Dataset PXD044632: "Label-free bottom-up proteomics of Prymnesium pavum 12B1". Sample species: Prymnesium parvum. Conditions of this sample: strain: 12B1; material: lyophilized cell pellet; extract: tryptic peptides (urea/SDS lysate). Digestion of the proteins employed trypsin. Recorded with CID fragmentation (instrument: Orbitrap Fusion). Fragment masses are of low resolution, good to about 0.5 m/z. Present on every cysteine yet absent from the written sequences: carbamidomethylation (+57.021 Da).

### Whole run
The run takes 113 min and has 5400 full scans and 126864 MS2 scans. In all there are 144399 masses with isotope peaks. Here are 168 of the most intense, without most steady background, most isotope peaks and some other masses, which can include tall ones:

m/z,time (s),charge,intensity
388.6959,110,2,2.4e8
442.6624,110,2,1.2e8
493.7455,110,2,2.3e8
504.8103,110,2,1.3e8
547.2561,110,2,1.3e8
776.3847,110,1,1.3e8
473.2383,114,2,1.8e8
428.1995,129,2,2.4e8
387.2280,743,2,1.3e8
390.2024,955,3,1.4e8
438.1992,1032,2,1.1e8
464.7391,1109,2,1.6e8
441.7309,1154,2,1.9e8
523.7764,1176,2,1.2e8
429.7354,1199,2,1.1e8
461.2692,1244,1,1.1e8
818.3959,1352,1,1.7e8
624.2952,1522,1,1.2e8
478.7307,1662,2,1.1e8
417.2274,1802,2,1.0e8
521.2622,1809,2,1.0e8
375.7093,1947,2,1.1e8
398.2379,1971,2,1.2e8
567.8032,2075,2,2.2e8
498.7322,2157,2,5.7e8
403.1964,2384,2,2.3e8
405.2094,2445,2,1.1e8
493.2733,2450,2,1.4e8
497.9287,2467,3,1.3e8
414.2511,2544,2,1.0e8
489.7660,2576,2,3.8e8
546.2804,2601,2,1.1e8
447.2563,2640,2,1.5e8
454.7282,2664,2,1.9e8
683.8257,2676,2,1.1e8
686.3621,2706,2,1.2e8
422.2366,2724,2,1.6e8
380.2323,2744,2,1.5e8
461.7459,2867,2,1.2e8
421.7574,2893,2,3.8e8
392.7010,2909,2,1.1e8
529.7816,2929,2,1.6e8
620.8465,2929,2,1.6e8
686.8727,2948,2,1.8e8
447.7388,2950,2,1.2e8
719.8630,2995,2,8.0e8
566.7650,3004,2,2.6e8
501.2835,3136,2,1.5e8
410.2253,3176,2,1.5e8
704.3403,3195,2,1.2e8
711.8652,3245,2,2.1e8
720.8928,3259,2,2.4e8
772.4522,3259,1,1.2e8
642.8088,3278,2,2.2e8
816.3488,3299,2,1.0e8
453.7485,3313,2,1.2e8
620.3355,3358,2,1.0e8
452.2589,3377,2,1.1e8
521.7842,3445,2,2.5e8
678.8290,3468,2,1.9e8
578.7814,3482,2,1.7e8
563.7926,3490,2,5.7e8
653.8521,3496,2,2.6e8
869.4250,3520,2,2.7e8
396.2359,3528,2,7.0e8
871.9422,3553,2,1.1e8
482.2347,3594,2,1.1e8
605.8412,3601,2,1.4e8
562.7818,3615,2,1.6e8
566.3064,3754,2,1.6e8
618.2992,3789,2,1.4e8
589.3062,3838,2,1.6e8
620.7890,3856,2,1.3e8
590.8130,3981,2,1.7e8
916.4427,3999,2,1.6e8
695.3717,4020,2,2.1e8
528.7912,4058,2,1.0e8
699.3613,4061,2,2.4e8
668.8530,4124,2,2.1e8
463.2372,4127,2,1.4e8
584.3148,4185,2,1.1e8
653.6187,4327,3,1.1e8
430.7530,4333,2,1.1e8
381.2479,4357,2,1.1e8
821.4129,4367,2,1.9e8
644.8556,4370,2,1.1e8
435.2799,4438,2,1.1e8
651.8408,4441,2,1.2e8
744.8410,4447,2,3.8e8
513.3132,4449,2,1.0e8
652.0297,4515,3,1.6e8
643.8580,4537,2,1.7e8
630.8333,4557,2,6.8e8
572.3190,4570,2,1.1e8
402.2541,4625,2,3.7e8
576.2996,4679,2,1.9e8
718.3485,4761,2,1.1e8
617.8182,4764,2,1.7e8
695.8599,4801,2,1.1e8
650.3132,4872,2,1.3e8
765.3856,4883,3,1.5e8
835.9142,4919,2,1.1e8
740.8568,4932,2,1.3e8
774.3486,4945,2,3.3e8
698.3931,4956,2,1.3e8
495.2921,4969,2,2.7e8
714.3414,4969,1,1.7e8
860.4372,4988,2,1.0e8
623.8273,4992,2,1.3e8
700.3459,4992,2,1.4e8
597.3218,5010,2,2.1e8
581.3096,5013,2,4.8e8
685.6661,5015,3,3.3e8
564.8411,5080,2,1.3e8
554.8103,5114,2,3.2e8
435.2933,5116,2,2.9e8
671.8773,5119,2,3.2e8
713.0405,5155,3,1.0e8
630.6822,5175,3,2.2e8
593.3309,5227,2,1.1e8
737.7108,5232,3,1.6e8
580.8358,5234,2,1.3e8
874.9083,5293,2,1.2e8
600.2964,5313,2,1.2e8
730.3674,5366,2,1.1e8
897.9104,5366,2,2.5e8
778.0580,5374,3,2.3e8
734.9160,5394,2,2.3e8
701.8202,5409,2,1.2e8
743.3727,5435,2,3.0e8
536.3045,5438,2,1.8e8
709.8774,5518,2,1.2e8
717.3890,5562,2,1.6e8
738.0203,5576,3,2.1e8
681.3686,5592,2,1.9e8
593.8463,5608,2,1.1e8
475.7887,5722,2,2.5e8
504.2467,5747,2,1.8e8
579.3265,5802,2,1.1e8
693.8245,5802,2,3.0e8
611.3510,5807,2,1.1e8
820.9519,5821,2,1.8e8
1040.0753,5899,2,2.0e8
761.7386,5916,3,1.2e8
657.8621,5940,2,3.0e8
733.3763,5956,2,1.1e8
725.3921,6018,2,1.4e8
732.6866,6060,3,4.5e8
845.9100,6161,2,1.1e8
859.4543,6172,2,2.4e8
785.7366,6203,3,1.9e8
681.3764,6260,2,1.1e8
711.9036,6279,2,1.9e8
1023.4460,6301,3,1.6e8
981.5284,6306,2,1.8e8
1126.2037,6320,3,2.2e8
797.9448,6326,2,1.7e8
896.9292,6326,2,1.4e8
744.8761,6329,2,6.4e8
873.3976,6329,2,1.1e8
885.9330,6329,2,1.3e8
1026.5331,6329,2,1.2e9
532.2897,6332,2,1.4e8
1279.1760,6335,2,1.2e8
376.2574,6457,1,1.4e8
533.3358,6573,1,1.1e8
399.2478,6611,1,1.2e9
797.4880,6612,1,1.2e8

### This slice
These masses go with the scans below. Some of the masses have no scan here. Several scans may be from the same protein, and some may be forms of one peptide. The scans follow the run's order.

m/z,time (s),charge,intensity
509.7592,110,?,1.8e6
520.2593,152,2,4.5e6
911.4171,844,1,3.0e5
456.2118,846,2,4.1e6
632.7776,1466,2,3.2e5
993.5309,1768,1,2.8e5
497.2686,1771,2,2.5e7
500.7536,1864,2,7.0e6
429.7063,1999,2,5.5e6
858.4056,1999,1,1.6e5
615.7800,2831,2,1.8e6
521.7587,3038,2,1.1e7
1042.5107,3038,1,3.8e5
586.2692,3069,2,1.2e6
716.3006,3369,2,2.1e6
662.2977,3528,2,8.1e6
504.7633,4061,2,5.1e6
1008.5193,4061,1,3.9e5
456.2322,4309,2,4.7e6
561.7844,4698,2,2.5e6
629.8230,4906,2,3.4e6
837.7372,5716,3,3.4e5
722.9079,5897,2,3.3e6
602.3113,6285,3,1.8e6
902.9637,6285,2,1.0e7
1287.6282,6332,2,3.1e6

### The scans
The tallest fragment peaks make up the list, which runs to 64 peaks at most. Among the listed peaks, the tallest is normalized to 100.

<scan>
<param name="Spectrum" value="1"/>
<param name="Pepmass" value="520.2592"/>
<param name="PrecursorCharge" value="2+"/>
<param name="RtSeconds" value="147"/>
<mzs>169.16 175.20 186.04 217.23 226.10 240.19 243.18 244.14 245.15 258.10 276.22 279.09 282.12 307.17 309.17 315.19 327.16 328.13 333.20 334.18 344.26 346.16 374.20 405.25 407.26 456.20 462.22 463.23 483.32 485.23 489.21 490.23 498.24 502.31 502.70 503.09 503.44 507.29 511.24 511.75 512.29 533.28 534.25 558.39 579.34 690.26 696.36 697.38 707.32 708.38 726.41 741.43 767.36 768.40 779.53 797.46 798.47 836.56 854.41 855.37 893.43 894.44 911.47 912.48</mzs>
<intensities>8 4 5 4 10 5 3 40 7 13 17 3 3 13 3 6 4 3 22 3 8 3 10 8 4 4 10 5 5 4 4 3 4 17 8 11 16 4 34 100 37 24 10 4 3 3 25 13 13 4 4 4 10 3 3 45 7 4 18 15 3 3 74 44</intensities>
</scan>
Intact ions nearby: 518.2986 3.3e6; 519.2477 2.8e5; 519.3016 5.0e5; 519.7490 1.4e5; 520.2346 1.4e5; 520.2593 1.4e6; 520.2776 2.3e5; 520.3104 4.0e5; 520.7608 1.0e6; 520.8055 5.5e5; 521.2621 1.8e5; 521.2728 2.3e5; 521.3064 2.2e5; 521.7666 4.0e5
Candidate sequences:
1. KGSAYAEASR - 99%
Protein: Uncharacterized protein (AB1Y20_009391, A0AB34K3Q1)
Fragment matches:
175.20	y1
333.20	y3
462.22	y4
533.28	y5
696.36	y6
767.36	y7
854.41	y8
911.47	y9
456.20	y9²⁺
186.04	b2
344.26	b4
507.29	b5
707.32	b7
244.14	y2-H2O
315.19	y3-H2O
258.10	y5-H2O²⁺
893.43	y9-H2O
169.16	b2-NH3
327.16	b4-NH3
489.21	b5-H2O
690.26	b7-NH3
511.75	parent-H2O²⁺
534.25	y5 M+1
697.38	y6 M+1
708.38	b7 M+1
768.40	y7 M+1
912.48	y9 M+1

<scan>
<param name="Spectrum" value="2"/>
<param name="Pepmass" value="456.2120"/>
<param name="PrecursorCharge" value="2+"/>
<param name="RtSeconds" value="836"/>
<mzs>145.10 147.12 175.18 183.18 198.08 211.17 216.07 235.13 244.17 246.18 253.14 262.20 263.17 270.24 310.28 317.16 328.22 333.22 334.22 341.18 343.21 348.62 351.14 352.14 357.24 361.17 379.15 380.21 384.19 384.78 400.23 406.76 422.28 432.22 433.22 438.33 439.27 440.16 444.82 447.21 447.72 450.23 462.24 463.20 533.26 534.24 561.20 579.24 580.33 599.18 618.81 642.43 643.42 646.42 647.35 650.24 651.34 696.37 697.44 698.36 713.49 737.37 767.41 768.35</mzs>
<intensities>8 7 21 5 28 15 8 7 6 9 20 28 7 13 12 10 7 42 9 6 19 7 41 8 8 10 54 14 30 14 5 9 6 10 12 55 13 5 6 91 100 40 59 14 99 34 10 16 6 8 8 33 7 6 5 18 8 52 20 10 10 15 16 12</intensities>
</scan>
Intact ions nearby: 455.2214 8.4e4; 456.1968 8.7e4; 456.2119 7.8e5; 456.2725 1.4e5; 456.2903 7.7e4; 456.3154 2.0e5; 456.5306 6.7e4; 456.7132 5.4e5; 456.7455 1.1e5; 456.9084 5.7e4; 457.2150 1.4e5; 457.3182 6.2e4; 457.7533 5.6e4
Against scan 1, this peptide measures about 128.09 Da lighter. The peaks in common include that scan's y1, y3, y4, y5, y6 and y7. Moved by the same mass: scan 1's b4 to 216.07 (b3 here), b5 to 379.15 (b4 here), b7 to 579.24 (b6 here).
Candidate sequences:
1. GSAYAEASR - 99%
Protein: Uncharacterized protein (AB1Y20_009391, A0AB34K3Q1)
Fragment matches:
175.18	y1
262.20	y2
333.22	y3
462.24	y4
533.26	y5
696.37	y6
767.41	y7
384.19	y7²⁺
145.10	b2
216.07	b3
379.15	b4
450.23	b5
579.24	b6
650.24	b7
737.37	b8
244.17	y2-H2O
198.08	b3-H2O
361.17	b4-H2O
432.22	b5-H2O
561.20	b6-H2O
422.28	a5
447.21	parent-H2O²⁺
380.21	b4 M+1
463.20	y4 M+1
534.24	y5 M+1
580.33	b6 M+1
651.34	b7 M+1
697.44	y6 M+1

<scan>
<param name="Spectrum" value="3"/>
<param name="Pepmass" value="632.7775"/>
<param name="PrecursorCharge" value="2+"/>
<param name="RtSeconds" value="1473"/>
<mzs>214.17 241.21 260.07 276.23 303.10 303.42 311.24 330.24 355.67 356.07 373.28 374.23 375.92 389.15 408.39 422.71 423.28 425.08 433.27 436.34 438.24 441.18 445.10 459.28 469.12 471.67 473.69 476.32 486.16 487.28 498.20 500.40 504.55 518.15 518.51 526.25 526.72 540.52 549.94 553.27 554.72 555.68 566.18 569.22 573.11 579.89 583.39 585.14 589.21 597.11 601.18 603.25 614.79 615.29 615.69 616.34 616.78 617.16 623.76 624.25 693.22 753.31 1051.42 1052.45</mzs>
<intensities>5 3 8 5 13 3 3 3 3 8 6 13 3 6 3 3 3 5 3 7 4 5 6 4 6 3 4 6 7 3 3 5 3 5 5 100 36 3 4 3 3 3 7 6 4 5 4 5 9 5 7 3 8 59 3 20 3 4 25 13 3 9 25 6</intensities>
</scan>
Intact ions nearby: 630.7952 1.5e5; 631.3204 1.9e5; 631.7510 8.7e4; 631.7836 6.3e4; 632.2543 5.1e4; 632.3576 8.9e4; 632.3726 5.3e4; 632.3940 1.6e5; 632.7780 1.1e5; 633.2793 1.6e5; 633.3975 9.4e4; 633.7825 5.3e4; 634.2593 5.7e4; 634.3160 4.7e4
Candidate sequences:
1. VNPNSGDYDQR - 98%
Protein: Cyclic nucleotide-binding domain-containing protein (AB1Y20_005341, A0AB34J339)
Fragment matches:
303.10	y2
753.31	y6
1051.42	y9
526.25	y9²⁺
214.17	b2
311.24	b3
425.08	b4
569.22	b6
623.76	parent-H2O²⁺
1052.45	y9 M+1

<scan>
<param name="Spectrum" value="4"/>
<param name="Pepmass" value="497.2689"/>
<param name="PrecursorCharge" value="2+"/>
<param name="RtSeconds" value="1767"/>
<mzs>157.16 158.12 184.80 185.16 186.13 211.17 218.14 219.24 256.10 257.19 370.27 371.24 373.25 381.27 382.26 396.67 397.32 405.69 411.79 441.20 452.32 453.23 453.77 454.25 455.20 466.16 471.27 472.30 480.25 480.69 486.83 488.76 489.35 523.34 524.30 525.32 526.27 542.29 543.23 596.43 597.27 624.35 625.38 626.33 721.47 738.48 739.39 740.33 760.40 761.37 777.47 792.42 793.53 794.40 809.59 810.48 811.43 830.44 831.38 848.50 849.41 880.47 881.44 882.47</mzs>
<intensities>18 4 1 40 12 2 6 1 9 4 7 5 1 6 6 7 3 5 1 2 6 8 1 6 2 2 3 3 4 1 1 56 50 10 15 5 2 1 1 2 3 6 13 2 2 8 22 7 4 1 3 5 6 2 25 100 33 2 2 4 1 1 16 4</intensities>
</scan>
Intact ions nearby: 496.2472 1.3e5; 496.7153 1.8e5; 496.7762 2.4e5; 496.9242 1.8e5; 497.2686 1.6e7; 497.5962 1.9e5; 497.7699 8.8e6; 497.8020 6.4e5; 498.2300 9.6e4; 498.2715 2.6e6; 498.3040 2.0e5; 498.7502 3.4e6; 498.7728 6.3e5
Candidate sequences:
1. LAANTAAYAK - 99%
Protein: Uncharacterized protein (AB1Y20_009391, A0AB34K3Q1)
Fragment matches:
218.14	y2
381.27	y3
452.32	y4
523.34	y5
624.35	y6
738.48	y7
809.59	y8
185.16	b2
256.10	b3
370.27	b4
471.27	b5
542.29	b6
792.42	y8-NH3
453.23	b5-H2O
524.30	b6-H2O
830.44	b9-NH3
157.16	a2
488.76	parent-H2O²⁺

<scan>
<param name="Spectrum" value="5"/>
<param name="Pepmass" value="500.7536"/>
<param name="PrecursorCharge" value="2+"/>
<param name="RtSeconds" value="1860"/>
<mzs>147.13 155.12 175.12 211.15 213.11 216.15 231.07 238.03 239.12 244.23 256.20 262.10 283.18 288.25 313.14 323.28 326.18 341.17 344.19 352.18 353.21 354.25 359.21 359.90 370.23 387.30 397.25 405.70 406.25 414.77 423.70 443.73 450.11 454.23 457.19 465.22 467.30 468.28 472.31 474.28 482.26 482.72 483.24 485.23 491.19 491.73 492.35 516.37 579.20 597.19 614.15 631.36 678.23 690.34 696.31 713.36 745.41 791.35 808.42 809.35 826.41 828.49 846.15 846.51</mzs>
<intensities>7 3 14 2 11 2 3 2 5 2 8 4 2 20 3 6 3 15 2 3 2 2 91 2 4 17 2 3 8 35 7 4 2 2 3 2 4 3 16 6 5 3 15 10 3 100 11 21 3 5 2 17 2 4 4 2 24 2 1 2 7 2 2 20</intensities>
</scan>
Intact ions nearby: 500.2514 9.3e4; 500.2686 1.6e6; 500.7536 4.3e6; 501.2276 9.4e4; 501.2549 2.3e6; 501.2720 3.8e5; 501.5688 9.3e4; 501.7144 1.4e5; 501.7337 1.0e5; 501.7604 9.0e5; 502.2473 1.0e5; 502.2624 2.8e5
Candidate sequences:
1. GPTNDEVLR - 99%
Protein: Uncharacterized protein (AB1Y20_009391, A0AB34K3Q1)
Fragment matches:
175.12	y1
288.25	y2
387.30	y3
516.37	y4
631.36	y5
745.41	y6
846.51	y7
423.70	y7²⁺
472.31	y8²⁺
155.12	b2
256.20	b3
485.23	b5
713.36	b7
826.41	b8
828.49	y7-H2O
414.77	y7-H2O²⁺
352.18	b4-H2O
467.30	b5-H2O
597.19	b6-NH3
696.31	b7-NH3
808.42	b8-H2O
809.35	b8-NH3
457.19	a5
491.73	parent-H2O²⁺

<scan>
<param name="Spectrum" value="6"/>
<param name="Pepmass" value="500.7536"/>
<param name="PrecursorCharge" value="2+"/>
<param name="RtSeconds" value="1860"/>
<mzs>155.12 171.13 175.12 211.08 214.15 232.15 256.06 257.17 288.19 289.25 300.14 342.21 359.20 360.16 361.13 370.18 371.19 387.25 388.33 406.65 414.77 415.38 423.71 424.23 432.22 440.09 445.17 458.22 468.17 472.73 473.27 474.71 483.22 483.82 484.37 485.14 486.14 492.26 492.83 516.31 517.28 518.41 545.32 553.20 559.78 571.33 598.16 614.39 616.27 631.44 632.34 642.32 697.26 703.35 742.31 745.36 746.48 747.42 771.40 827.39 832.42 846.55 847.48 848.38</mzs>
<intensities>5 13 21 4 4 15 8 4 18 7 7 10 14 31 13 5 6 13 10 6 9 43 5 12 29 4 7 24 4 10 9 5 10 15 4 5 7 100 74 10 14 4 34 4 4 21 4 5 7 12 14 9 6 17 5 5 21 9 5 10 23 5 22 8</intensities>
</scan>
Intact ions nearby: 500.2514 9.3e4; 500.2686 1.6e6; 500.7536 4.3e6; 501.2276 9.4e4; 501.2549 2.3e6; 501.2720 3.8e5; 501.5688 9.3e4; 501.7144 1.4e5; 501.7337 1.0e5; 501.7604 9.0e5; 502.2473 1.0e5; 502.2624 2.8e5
The same precursor as scan 5 and at about the same time. Recurring here: that scan's y1, y2, y3, y4, y5, y6, y7 and y7²⁺.
Candidate sequences:
1. GPTNDEVLR - 99%
Protein: Uncharacterized protein (AB1Y20_009391, A0AB34K3Q1)
Fragment matches:
175.12	y1
288.19	y2
387.25	y3
516.31	y4
631.44	y5
745.36	y6
846.55	y7
423.71	y7²⁺
155.12	b2
256.06	b3
370.18	b4
485.14	b5
468.17	b5-NH3
342.21	a4

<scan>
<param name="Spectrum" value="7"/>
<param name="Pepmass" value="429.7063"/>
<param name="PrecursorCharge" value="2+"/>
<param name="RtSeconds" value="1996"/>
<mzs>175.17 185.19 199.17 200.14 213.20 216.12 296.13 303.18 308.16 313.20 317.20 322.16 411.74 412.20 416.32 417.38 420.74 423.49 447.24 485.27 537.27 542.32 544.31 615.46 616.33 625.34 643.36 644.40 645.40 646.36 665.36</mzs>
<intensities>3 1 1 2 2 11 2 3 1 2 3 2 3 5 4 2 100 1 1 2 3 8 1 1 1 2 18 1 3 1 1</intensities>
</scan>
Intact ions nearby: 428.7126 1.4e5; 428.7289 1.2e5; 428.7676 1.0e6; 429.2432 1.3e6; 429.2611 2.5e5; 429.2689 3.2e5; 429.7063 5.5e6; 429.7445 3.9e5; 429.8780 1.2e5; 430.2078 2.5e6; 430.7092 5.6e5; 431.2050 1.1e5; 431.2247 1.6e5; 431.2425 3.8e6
Candidate sequences:
1. TNTGYFR - 99%
Protein: Uncharacterized protein (AB1Y20_009391, A0AB34K3Q1)
Fragment matches:
175.17	y1
485.27	y3
542.32	y4
643.36	y5
216.12	b2
317.20	b3
537.27	b5
420.74	parent-H2O²⁺
644.40	y5 M+1

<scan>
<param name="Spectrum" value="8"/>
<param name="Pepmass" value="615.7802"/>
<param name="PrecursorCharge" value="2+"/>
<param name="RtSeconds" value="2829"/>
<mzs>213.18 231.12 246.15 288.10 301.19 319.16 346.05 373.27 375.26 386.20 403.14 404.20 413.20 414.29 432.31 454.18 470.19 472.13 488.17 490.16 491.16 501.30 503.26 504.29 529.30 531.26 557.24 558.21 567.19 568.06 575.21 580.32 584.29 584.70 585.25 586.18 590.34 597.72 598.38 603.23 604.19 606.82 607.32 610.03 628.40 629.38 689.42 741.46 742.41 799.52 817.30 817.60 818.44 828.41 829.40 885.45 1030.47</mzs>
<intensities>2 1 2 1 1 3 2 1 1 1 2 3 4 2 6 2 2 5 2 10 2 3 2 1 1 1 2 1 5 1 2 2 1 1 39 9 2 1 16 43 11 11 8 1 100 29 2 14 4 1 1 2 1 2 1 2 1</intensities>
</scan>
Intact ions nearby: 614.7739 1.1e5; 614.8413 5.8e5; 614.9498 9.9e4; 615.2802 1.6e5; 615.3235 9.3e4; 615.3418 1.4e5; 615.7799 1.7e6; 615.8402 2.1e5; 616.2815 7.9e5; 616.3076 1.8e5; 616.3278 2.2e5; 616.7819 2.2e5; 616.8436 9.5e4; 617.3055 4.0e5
Candidate sequences:
1. DDDGSIPVDAAR - 99%
Protein: Cysteinyl-tRNA ligase anticodon binding domain-containing protein (AB1Y20_023427, A0AB34JGZ5)
Fragment matches:
432.31	y4
628.40	y6
741.46	y7
828.41	y8
885.45	y9
403.14	b4
490.16	b5
603.23	b6
472.13	b5-H2O
585.25	b6-H2O
575.21	a6
606.82	parent-H2O²⁺
491.16	b5 M+1
586.18	b6-H2O M+1
604.19	b6 M+1
629.38	y6 M+1
742.41	y7 M+1
829.40	y8 M+1

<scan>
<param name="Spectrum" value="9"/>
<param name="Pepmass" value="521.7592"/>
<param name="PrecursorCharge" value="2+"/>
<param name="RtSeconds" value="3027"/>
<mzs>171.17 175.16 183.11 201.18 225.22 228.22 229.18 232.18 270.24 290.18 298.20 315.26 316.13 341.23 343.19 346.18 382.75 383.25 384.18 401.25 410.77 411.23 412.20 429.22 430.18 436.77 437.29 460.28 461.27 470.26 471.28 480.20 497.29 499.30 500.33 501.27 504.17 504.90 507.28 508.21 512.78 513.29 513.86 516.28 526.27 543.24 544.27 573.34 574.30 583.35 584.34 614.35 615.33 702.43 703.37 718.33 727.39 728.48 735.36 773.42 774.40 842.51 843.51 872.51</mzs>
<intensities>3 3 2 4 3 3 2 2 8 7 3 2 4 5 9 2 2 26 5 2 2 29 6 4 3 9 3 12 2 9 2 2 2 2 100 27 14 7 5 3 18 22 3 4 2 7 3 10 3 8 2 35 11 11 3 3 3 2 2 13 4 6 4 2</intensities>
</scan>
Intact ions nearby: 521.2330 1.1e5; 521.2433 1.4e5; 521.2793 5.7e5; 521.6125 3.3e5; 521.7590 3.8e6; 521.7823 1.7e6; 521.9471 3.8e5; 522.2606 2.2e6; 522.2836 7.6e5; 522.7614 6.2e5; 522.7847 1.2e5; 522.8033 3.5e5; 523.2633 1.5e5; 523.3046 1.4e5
Candidate sequences:
1. EADLNPIDR - 99%
Protein: Uncharacterized protein (AB1Y20_009391, A0AB34K3Q1)
Fragment matches:
175.16	y1
290.18	y2
500.33	y4
614.35	y5
727.39	y6
842.51	y7
201.18	b2
316.13	b3
429.22	b4
543.24	b5
183.11	b2-H2O
298.20	b3-H2O
411.23	b4-H2O
526.27	b5-NH3
735.36	b7-H2O
512.78	parent-H2O²⁺
412.20	b4-H2O M+1
501.27	y4 M+1
544.27	b5 M+1
615.33	y5 M+1
843.51	y7 M+1

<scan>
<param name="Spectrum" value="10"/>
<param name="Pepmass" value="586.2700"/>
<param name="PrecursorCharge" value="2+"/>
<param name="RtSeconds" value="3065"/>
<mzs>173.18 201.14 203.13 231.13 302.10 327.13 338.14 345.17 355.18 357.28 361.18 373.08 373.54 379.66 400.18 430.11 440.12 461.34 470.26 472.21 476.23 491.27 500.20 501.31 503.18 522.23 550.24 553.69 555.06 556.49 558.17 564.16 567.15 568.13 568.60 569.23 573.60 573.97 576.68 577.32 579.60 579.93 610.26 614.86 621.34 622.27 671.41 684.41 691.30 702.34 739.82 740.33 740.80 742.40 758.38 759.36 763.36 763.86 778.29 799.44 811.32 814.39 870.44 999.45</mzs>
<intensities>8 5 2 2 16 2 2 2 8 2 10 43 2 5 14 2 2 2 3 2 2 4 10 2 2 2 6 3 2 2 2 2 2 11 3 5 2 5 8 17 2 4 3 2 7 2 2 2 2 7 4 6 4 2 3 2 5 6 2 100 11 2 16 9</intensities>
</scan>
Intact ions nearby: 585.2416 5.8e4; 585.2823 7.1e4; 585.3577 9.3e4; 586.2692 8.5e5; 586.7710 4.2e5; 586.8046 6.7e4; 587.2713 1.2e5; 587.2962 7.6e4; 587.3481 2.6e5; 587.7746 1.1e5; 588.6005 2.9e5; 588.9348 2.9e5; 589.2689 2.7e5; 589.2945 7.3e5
Candidate sequences:
1. TAEAPPEDWR - 99%
Protein: NADP-dependent oxidoreductase domain-containing protein (AB1Y20_016454, A0AB34IE80)
Fragment matches:
361.18	y2
476.23	y3
702.34	y5
799.44	y6
400.18	y6²⁺
870.44	y7
999.45	y8
500.20	y8²⁺
173.18	b2
302.10	b3
373.08	b4
470.26	b5
811.32	b8
684.41	y5-H2O
355.18	b4-H2O
345.17	a4
577.32	parent-H2O²⁺

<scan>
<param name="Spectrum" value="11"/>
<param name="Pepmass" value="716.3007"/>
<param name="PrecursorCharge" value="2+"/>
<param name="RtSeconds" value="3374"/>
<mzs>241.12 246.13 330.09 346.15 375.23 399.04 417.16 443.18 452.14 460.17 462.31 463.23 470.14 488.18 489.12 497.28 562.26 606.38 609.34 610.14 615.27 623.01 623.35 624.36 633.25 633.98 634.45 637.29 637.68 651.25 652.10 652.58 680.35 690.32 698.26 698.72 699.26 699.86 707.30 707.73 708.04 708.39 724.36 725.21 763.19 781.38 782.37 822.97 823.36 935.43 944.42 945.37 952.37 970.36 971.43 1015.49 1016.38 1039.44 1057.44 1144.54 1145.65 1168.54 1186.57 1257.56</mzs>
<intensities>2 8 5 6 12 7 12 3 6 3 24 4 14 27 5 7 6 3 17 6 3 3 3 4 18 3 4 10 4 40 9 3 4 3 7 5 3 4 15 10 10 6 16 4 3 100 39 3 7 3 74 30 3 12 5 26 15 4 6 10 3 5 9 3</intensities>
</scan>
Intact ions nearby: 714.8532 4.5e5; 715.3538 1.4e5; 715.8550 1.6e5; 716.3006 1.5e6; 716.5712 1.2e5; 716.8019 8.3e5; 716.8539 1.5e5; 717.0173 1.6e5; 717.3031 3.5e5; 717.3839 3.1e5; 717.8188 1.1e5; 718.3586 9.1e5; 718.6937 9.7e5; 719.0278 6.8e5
Candidate sequences:
1. ASEEAYGDFSEAR - 99%
Protein: Cysteinyl-tRNA ligase anticodon binding domain-containing protein (AB1Y20_023427, A0AB34JGZ5)
Fragment matches:
246.13	y2
375.23	y3
462.31	y4
609.34	y5
724.36	y6
781.38	y7
944.42	y8
1015.49	y9
1144.54	y10
637.29	y11²⁺
417.16	b4
488.18	b5
651.25	b6
823.36	b8
970.36	b9
1057.44	b10
1186.57	b11
1257.56	b12
470.14	b5-H2O
633.25	b6-H2O
690.32	b7-H2O
952.37	b9-H2O
1039.44	b10-H2O
1168.54	b11-H2O
460.17	a5
623.35	a6
680.35	a7
463.23	y4 M+1
489.12	b5 M+1
610.14	y5 M+1
652.10	b6 M+1
725.21	y6 M+1
782.37	y7 M+1
945.37	y8 M+1
971.43	b9 M+1
1016.38	y9 M+1
1145.65	y10 M+1

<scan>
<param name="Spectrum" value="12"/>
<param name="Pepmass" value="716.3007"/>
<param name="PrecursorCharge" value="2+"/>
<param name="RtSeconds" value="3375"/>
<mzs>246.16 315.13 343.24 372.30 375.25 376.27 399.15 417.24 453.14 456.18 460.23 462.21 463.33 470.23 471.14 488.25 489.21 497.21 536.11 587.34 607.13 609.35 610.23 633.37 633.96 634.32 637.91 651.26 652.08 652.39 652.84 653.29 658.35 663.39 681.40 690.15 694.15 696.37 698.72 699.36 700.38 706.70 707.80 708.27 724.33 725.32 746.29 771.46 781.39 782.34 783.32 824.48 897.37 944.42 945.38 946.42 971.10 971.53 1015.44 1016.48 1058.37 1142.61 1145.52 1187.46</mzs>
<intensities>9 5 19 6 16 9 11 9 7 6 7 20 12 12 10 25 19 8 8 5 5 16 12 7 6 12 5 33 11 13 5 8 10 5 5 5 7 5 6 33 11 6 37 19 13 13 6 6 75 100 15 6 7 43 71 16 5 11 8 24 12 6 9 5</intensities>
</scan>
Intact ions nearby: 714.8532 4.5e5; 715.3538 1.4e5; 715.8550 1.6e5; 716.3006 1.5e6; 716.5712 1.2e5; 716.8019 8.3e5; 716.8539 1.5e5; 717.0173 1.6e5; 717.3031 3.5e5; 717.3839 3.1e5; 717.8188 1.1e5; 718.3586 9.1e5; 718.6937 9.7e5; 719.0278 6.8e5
Same precursor as scan 11 and at about the same time. Recurring here: scan 11's y2, y3, y4, y5, y6, y7, y8 and y9.
Candidate sequences:
1. ASEEAYGDFSEAR - 99%
Protein: Cysteinyl-tRNA ligase anticodon binding domain-containing protein (AB1Y20_023427, A0AB34JGZ5)
Fragment matches:
246.16	y2
375.25	y3
462.21	y4
609.35	y5
724.33	y6
781.39	y7
944.42	y8
1015.44	y9
417.24	b4
488.25	b5
651.26	b6
708.27	b7
399.15	b4-H2O
470.23	b5-H2O
633.37	b6-H2O
460.23	a5
652.08	b6 M+1

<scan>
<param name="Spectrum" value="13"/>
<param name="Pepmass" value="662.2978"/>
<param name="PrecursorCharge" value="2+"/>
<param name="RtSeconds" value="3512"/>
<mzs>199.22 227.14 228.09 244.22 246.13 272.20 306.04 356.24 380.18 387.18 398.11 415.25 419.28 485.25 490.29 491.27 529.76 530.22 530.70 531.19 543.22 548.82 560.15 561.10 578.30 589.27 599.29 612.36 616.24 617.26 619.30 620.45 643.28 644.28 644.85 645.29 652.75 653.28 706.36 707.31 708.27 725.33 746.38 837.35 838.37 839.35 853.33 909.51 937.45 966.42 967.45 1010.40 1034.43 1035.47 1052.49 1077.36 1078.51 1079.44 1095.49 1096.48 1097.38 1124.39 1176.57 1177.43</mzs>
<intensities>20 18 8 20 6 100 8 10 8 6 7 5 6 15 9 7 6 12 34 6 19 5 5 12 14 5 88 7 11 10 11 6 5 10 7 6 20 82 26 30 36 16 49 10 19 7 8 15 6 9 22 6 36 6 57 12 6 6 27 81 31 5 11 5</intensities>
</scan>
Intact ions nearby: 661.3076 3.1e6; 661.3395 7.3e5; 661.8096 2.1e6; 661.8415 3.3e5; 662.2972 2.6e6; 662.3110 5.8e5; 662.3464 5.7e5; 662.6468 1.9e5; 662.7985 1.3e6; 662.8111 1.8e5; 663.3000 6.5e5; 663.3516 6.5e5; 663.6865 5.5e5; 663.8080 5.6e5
Candidate sequences:
1. QANTYFPDDPR - 99%
Protein: Uncharacterized protein (AB1Y20_009391, A0AB34K3Q1)
Fragment matches:
272.20	y2
599.29	y5
746.38	y6
909.51	y7
1010.40	y8
1124.39	y9
415.25	b4
578.30	b5
725.33	b6
937.45	b8
1052.49	b9
485.25	y4-NH3
589.27	y10-H2O²⁺
398.11	b4-NH3
560.15	b5-H2O
707.31	b6-H2O
1034.43	b9-H2O
653.28	parent-H2O²⁺

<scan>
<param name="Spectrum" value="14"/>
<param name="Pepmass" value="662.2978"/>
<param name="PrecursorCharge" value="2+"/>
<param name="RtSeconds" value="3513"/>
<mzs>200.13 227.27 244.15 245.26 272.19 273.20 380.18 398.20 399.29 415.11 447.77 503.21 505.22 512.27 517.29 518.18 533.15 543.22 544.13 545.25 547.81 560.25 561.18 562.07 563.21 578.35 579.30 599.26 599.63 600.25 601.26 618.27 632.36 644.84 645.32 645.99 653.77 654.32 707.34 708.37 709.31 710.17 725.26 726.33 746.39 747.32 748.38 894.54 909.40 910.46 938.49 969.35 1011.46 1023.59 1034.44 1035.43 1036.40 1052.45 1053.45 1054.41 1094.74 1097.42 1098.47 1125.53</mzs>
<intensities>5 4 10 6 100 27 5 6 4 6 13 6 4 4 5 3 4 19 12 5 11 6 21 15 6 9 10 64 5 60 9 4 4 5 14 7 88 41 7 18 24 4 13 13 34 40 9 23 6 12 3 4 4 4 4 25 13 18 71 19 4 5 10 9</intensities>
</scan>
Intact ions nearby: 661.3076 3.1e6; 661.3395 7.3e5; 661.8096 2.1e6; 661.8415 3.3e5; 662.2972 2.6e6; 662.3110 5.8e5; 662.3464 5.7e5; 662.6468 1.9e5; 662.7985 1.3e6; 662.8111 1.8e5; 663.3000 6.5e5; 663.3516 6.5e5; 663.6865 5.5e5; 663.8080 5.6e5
Same precursor as scan 13 and at about the same time. The peaks in common include scan 13's b4, b5, b6, b9, y2, y5 and y6.
Candidate sequences:
1. QANTYFPDDPR - 99%
Protein: Uncharacterized protein (AB1Y20_009391, A0AB34K3Q1)
Fragment matches:
272.19	y2
599.26	y5
746.39	y6
200.13	b2
415.11	b4
578.35	b5
725.26	b6
1052.45	b9
398.20	b4-NH3
560.25	b5-H2O
561.18	b5-NH3
707.34	b6-H2O
708.37	b6-NH3
1034.44	b9-H2O
1035.43	b9-NH3
653.77	parent-H2O²⁺
1036.40	b9-NH3 M+1

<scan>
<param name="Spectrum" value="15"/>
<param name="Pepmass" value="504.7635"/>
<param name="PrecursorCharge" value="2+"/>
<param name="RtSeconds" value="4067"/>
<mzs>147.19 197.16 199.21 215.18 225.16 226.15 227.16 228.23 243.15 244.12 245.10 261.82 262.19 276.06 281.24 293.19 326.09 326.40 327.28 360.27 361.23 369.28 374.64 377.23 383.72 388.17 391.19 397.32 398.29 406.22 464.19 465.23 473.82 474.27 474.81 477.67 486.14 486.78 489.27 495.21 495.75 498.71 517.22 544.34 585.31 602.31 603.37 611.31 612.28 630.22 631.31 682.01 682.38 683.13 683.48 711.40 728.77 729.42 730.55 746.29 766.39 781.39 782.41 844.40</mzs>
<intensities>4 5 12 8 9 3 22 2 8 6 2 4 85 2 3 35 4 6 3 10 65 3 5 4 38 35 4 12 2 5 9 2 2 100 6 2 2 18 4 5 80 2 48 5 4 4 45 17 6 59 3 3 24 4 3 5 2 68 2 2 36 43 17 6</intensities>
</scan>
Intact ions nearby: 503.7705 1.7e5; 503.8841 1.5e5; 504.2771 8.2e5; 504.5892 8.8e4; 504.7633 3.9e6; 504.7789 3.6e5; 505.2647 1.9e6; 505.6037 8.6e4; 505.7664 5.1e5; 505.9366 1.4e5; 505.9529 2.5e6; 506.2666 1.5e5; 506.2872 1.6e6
Candidate sequences:
1. ELYELVDK - 99%
Protein: Uncharacterized protein (AB1Y20_009391, A0AB34K3Q1)
Fragment matches:
147.19	y1
262.19	y2
361.23	y3
474.27	y4
603.37	y5
766.39	y6
383.72	y6²⁺
243.15	b2
406.22	b3
585.31	y5-H2O
225.16	b2-H2O
388.17	b3-H2O
517.22	b4-H2O
729.42	b6-H2O
844.40	b7-H2O
215.18	a2
495.75	parent-H2O²⁺
730.55	b6-H2O M+1

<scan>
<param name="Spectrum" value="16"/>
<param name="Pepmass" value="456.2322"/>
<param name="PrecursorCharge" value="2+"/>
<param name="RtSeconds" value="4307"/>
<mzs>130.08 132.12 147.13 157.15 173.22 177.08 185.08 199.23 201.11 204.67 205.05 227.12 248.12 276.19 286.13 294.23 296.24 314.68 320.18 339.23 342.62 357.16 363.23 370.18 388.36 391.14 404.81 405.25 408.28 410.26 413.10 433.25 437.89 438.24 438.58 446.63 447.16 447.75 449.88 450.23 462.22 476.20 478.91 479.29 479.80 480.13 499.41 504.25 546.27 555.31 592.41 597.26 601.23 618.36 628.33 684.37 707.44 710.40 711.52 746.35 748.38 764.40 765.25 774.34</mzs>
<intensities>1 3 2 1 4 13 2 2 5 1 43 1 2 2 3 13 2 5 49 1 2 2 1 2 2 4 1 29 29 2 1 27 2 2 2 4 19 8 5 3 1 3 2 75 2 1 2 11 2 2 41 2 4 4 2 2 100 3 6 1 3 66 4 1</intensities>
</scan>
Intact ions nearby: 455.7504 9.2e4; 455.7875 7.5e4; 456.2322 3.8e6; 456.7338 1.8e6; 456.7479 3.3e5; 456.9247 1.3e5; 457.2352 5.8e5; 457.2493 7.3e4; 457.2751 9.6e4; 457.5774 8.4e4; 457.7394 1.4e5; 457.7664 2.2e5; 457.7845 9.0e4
Candidate sequences:
1. FGDLANFK - 99%
Protein: NADP-dependent oxidoreductase domain-containing protein (AB1Y20_016454, A0AB34IE80)
Fragment matches:
147.13	y1
294.23	y2
408.28	y3
479.29	y4
592.41	y5
707.44	y6
764.40	y7
205.05	b2
320.18	b3
433.25	b4
504.25	b5
618.36	b6
391.14	y3-NH3
601.23	b6-NH3
748.38	b7-NH3
177.08	a2
405.25	a4
447.16	parent-H2O²⁺

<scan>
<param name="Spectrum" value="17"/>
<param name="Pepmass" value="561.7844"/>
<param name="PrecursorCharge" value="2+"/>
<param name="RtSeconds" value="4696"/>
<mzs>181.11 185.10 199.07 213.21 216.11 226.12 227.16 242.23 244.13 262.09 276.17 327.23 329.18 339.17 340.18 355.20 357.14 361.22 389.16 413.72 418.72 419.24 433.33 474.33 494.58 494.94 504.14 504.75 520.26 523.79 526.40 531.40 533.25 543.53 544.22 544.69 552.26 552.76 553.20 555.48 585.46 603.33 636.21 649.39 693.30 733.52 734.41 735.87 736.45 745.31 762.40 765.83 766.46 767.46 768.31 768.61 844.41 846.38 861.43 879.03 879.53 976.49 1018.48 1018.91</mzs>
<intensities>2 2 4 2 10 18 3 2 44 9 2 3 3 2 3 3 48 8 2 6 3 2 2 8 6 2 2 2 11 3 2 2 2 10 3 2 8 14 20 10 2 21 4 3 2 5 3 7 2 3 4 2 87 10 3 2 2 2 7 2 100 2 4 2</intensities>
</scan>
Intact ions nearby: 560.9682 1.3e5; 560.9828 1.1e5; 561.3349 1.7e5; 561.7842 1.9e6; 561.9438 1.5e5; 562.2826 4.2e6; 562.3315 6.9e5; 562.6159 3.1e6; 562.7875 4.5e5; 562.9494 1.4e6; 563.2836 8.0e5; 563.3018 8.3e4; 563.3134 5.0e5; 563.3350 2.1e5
Compared with scan 15, this peptide measures about 114.04 Da heavier. Recurring here: that scan's y2, y3, y4, y5 and y6. Moved by the same mass: that scan's b2 to 357.14 (b3 here), b3 to 520.26 (b4 here).
Candidate sequences:
1. NELYELVDK - 99%
Protein: a variant or close relative of Uncharacterized protein (AB1Y20_009391, A0AB34K3Q1)
Fragment matches:
262.09	y2
361.22	y3
474.33	y4
603.33	y5
766.46	y6
879.53	y7
244.13	b2
357.14	b3
520.26	b4
649.39	b5
762.40	b6
861.43	b7
976.49	b8
226.12	b2-H2O
339.17	b3-H2O
340.18	b3-NH3
745.31	b6-NH3
844.41	b7-NH3
216.11	a2
329.18	a3
552.76	parent-H2O²⁺
767.46	y6 M+1

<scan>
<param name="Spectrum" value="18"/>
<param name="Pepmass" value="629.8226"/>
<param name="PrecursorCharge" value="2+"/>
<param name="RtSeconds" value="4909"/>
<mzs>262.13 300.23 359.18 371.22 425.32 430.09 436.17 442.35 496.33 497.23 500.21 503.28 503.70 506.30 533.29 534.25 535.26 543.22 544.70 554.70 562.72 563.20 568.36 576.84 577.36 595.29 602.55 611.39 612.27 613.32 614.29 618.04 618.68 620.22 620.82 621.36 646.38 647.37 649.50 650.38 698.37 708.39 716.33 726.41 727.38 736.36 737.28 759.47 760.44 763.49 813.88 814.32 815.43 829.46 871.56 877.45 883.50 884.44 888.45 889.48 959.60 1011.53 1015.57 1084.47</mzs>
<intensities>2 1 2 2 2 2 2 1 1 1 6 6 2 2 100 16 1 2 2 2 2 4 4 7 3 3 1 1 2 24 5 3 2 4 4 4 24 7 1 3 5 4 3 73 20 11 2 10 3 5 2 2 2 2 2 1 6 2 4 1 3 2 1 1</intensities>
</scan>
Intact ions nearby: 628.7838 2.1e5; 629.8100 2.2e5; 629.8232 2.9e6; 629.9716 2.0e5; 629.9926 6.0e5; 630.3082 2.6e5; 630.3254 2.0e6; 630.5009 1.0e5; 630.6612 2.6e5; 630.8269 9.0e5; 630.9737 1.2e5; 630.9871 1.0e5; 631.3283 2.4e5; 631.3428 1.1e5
Candidate sequences:
1. GLEAELLPTCR - 99%
Protein: NADP-dependent oxidoreductase domain-containing protein (AB1Y20_016454, A0AB34IE80)
Fragment matches:
533.29	y4
646.38	y5
759.47	y6
888.45	y7
959.60	y8
371.22	b4
500.21	b5
613.32	b6
726.41	b7
595.29	b6-H2O
708.39	b7-H2O
620.82	parent-H2O²⁺
534.25	y4 M+1
614.29	b6 M+1
647.37	y5 M+1
727.38	b7 M+1
760.44	y6 M+1
889.48	y7 M+1

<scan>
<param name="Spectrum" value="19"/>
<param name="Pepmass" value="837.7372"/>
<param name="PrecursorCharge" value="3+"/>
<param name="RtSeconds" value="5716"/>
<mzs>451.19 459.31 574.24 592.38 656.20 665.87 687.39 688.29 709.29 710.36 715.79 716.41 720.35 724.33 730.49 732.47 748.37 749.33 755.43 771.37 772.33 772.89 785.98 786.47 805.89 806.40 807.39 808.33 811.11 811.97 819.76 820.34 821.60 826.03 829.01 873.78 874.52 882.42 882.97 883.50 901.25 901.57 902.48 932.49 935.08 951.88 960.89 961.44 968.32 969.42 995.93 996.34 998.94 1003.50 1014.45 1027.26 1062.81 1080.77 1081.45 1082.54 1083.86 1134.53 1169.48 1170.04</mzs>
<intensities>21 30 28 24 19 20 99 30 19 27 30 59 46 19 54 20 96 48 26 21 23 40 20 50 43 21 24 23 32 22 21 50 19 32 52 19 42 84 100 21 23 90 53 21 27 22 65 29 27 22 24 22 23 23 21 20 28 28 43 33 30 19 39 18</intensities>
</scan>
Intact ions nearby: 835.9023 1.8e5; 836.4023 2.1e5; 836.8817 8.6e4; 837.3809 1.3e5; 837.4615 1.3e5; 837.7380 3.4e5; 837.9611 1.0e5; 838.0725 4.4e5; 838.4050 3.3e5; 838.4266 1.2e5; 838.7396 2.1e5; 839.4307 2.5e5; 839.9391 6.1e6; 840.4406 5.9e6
Candidate sequences:
1. EIDYAGVGYLGGSSQIDVNNANVR - 90%
Protein: Photosystem II 12 kDa extrinsic protein (AB1Y20_023184, A0AB34JD60)
Fragment matches:
459.31	y4
687.39	y6
786.47	y7
901.57	y8
1014.45	y9
715.79	y14²⁺
772.89	y15²⁺
882.42	y17²⁺
996.34	y20²⁺
592.38	b5
748.37	b7
1081.45	b10
805.89	b16²⁺
1027.26	b20²⁺
1062.81	b21²⁺
1169.48	b23²⁺
574.24	b5-H2O
960.89	y19²⁺ or b19-H2O²⁺
688.29	y6 M+1
902.48	y8 M+1
1082.54	b10 M+1

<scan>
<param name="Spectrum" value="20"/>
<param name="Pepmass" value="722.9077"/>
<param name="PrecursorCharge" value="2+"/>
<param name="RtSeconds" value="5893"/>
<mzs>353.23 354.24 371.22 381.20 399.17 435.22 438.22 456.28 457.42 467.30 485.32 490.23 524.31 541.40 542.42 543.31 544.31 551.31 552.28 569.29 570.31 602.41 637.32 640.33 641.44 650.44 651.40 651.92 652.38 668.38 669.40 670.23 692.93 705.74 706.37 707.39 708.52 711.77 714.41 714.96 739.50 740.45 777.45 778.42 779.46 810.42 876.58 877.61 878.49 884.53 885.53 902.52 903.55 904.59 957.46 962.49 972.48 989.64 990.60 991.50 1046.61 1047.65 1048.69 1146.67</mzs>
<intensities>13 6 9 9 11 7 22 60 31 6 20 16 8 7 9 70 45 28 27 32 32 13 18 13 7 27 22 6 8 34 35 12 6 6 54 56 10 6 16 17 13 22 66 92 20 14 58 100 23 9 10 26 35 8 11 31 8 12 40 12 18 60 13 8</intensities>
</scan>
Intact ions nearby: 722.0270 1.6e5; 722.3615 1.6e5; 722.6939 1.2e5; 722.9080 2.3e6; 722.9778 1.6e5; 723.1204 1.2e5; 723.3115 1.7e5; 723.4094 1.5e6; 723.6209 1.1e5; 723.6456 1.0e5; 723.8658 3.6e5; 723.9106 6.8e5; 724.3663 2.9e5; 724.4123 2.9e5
Candidate sequences:
1. ELGVGIVAYSPLAR - 99%
Protein: NADP-dependent oxidoreductase domain-containing protein (AB1Y20_016454, A0AB34IE80)
Fragment matches:
543.31	y5
706.37	y6
777.45	y7
876.58	y8
989.64	y9
1046.61	y10
399.17	b4
569.29	b6
668.38	b7
739.50	b8
902.52	b9
381.20	b4-H2O
551.31	b6-H2O
650.44	b7-H2O
884.53	b9-H2O
371.22	a4
541.40	a6
438.22	b5-H2O or y4-H2O
456.28	y4 or b5

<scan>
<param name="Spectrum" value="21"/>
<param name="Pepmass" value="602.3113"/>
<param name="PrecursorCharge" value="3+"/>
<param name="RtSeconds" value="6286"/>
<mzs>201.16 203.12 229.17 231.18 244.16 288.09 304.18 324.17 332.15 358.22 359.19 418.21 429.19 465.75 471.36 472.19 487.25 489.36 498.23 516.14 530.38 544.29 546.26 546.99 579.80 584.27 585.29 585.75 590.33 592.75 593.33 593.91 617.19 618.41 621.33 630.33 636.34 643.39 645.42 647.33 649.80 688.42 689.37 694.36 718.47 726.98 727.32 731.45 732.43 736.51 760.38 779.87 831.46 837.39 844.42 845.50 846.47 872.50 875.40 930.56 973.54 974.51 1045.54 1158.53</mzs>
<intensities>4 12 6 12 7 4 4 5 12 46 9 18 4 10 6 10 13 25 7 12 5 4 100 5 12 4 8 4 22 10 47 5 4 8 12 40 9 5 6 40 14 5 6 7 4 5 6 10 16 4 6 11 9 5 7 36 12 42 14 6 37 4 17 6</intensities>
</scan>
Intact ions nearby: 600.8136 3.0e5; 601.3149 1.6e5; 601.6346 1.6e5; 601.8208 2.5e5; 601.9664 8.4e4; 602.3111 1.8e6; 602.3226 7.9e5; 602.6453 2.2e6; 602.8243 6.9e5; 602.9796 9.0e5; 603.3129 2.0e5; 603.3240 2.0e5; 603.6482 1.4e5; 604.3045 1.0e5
Candidate sequences:
1. IDSSITTLVDLTGANER - 99%
Protein: Uncharacterized protein (AB1Y20_009391, A0AB34K3Q1)
Fragment matches:
304.18	y2
418.21	y3
489.36	y4
546.26	y5
647.33	y6
324.17	y6²⁺
760.38	y7
875.40	y8
544.29	y10²⁺
645.42	y12²⁺
229.17	b2
516.14	b5
617.19	b6
718.47	b7
831.46	b8
930.56	b9
465.75	b9²⁺
1045.54	b10
1158.53	b11
579.80	b11²⁺
630.33	b12²⁺
694.36	b14²⁺
472.19	y4-NH3
429.19	y8-H2O²⁺
636.34	y12-H2O²⁺
736.51	y14-H2O²⁺
779.87	y15-H2O²⁺
837.39	y16-H2O²⁺
498.23	b5-H2O
621.33	b12-H2O²⁺
649.80	b13-H2O²⁺
201.16	a2
288.09	a3

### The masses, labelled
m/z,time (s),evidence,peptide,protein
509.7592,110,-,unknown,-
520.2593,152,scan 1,KGSAYAEASR,Uncharacterized protein (A0AB34K3Q1)
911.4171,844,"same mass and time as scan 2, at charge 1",GSAYAEASR,Uncharacterized protein (A0AB34K3Q1)
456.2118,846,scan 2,GSAYAEASR,Uncharacterized protein (A0AB34K3Q1)
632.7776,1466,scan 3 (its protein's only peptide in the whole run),VNPNSGDYDQR,Cyclic nucleotide-binding domain-containing protein (A0AB34J339) (rests on one peptide)
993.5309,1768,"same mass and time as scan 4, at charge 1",LAANTAAYAK,Uncharacterized protein (A0AB34K3Q1)
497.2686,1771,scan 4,LAANTAAYAK,Uncharacterized protein (A0AB34K3Q1)
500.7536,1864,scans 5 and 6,GPTNDEVLR,Uncharacterized protein (A0AB34K3Q1)
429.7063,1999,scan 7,TNTGYFR,Uncharacterized protein (A0AB34K3Q1)
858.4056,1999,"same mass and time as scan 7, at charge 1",TNTGYFR,Uncharacterized protein (A0AB34K3Q1)
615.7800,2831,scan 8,DDDGSIPVDAAR,Cysteinyl-tRNA ligase anticodon binding domain-containing protein (A0AB34JGZ5)
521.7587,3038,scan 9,EADLNPIDR,Uncharacterized protein (A0AB34K3Q1)
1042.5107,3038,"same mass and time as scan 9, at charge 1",EADLNPIDR,Uncharacterized protein (A0AB34K3Q1)
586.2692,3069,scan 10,TAEAPPEDWR,NADP-dependent oxidoreductase domain-containing protein (A0AB34IE80)
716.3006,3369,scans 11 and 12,ASEEAYGDFSEAR,Cysteinyl-tRNA ligase anticodon binding domain-containing protein (A0AB34JGZ5)
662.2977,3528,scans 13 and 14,QANTYFPDDPR,Uncharacterized protein (A0AB34K3Q1)
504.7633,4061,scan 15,ELYELVDK,Uncharacterized protein (A0AB34K3Q1)
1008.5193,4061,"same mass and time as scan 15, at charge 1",ELYELVDK,Uncharacterized protein (A0AB34K3Q1)
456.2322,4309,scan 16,FGDLANFK,NADP-dependent oxidoreductase domain-containing protein (A0AB34IE80)
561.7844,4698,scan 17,NELYELVDK,a variant or close relative of Uncharacterized protein (A0AB34K3Q1)
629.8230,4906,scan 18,GLEAELLPTCR,NADP-dependent oxidoreductase domain-containing protein (A0AB34IE80)
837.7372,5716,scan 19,EIDYAGVGYLGGSSQIDVNNANVR,Photosystem II 12 kDa extrinsic protein (A0AB34JD60)
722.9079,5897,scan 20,ELGVGIVAYSPLAR,NADP-dependent oxidoreductase domain-containing protein (A0AB34IE80)
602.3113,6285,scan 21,IDSSITTLVDLTGANER,Uncharacterized protein (A0AB34K3Q1)
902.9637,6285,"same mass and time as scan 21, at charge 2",IDSSITTLVDLTGANER,Uncharacterized protein (A0AB34K3Q1)
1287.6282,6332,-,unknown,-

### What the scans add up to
- Scans 1, 2, 4, 5, 6, 7, 9, 13, 14, 15, 17 and 21: 10 peptides of Uncharacterized protein (AB1Y20_009391, A0AB34K3Q1) or of its close relatives.
- Scans 8, 11 and 12: 2 peptides of Cysteinyl-tRNA ligase anticodon binding domain-containing protein (AB1Y20_023427, A0AB34JGZ5). These scans cover residues 366-377 and 567-579 of its 603 residues.
- Scans 10, 16, 18 and 20: 4 peptides of NADP-dependent oxidoreductase domain-containing protein (AB1Y20_016454, A0AB34IE80). These scans cover residues 189-213, 219-228 and 234-241 of its 338 residues.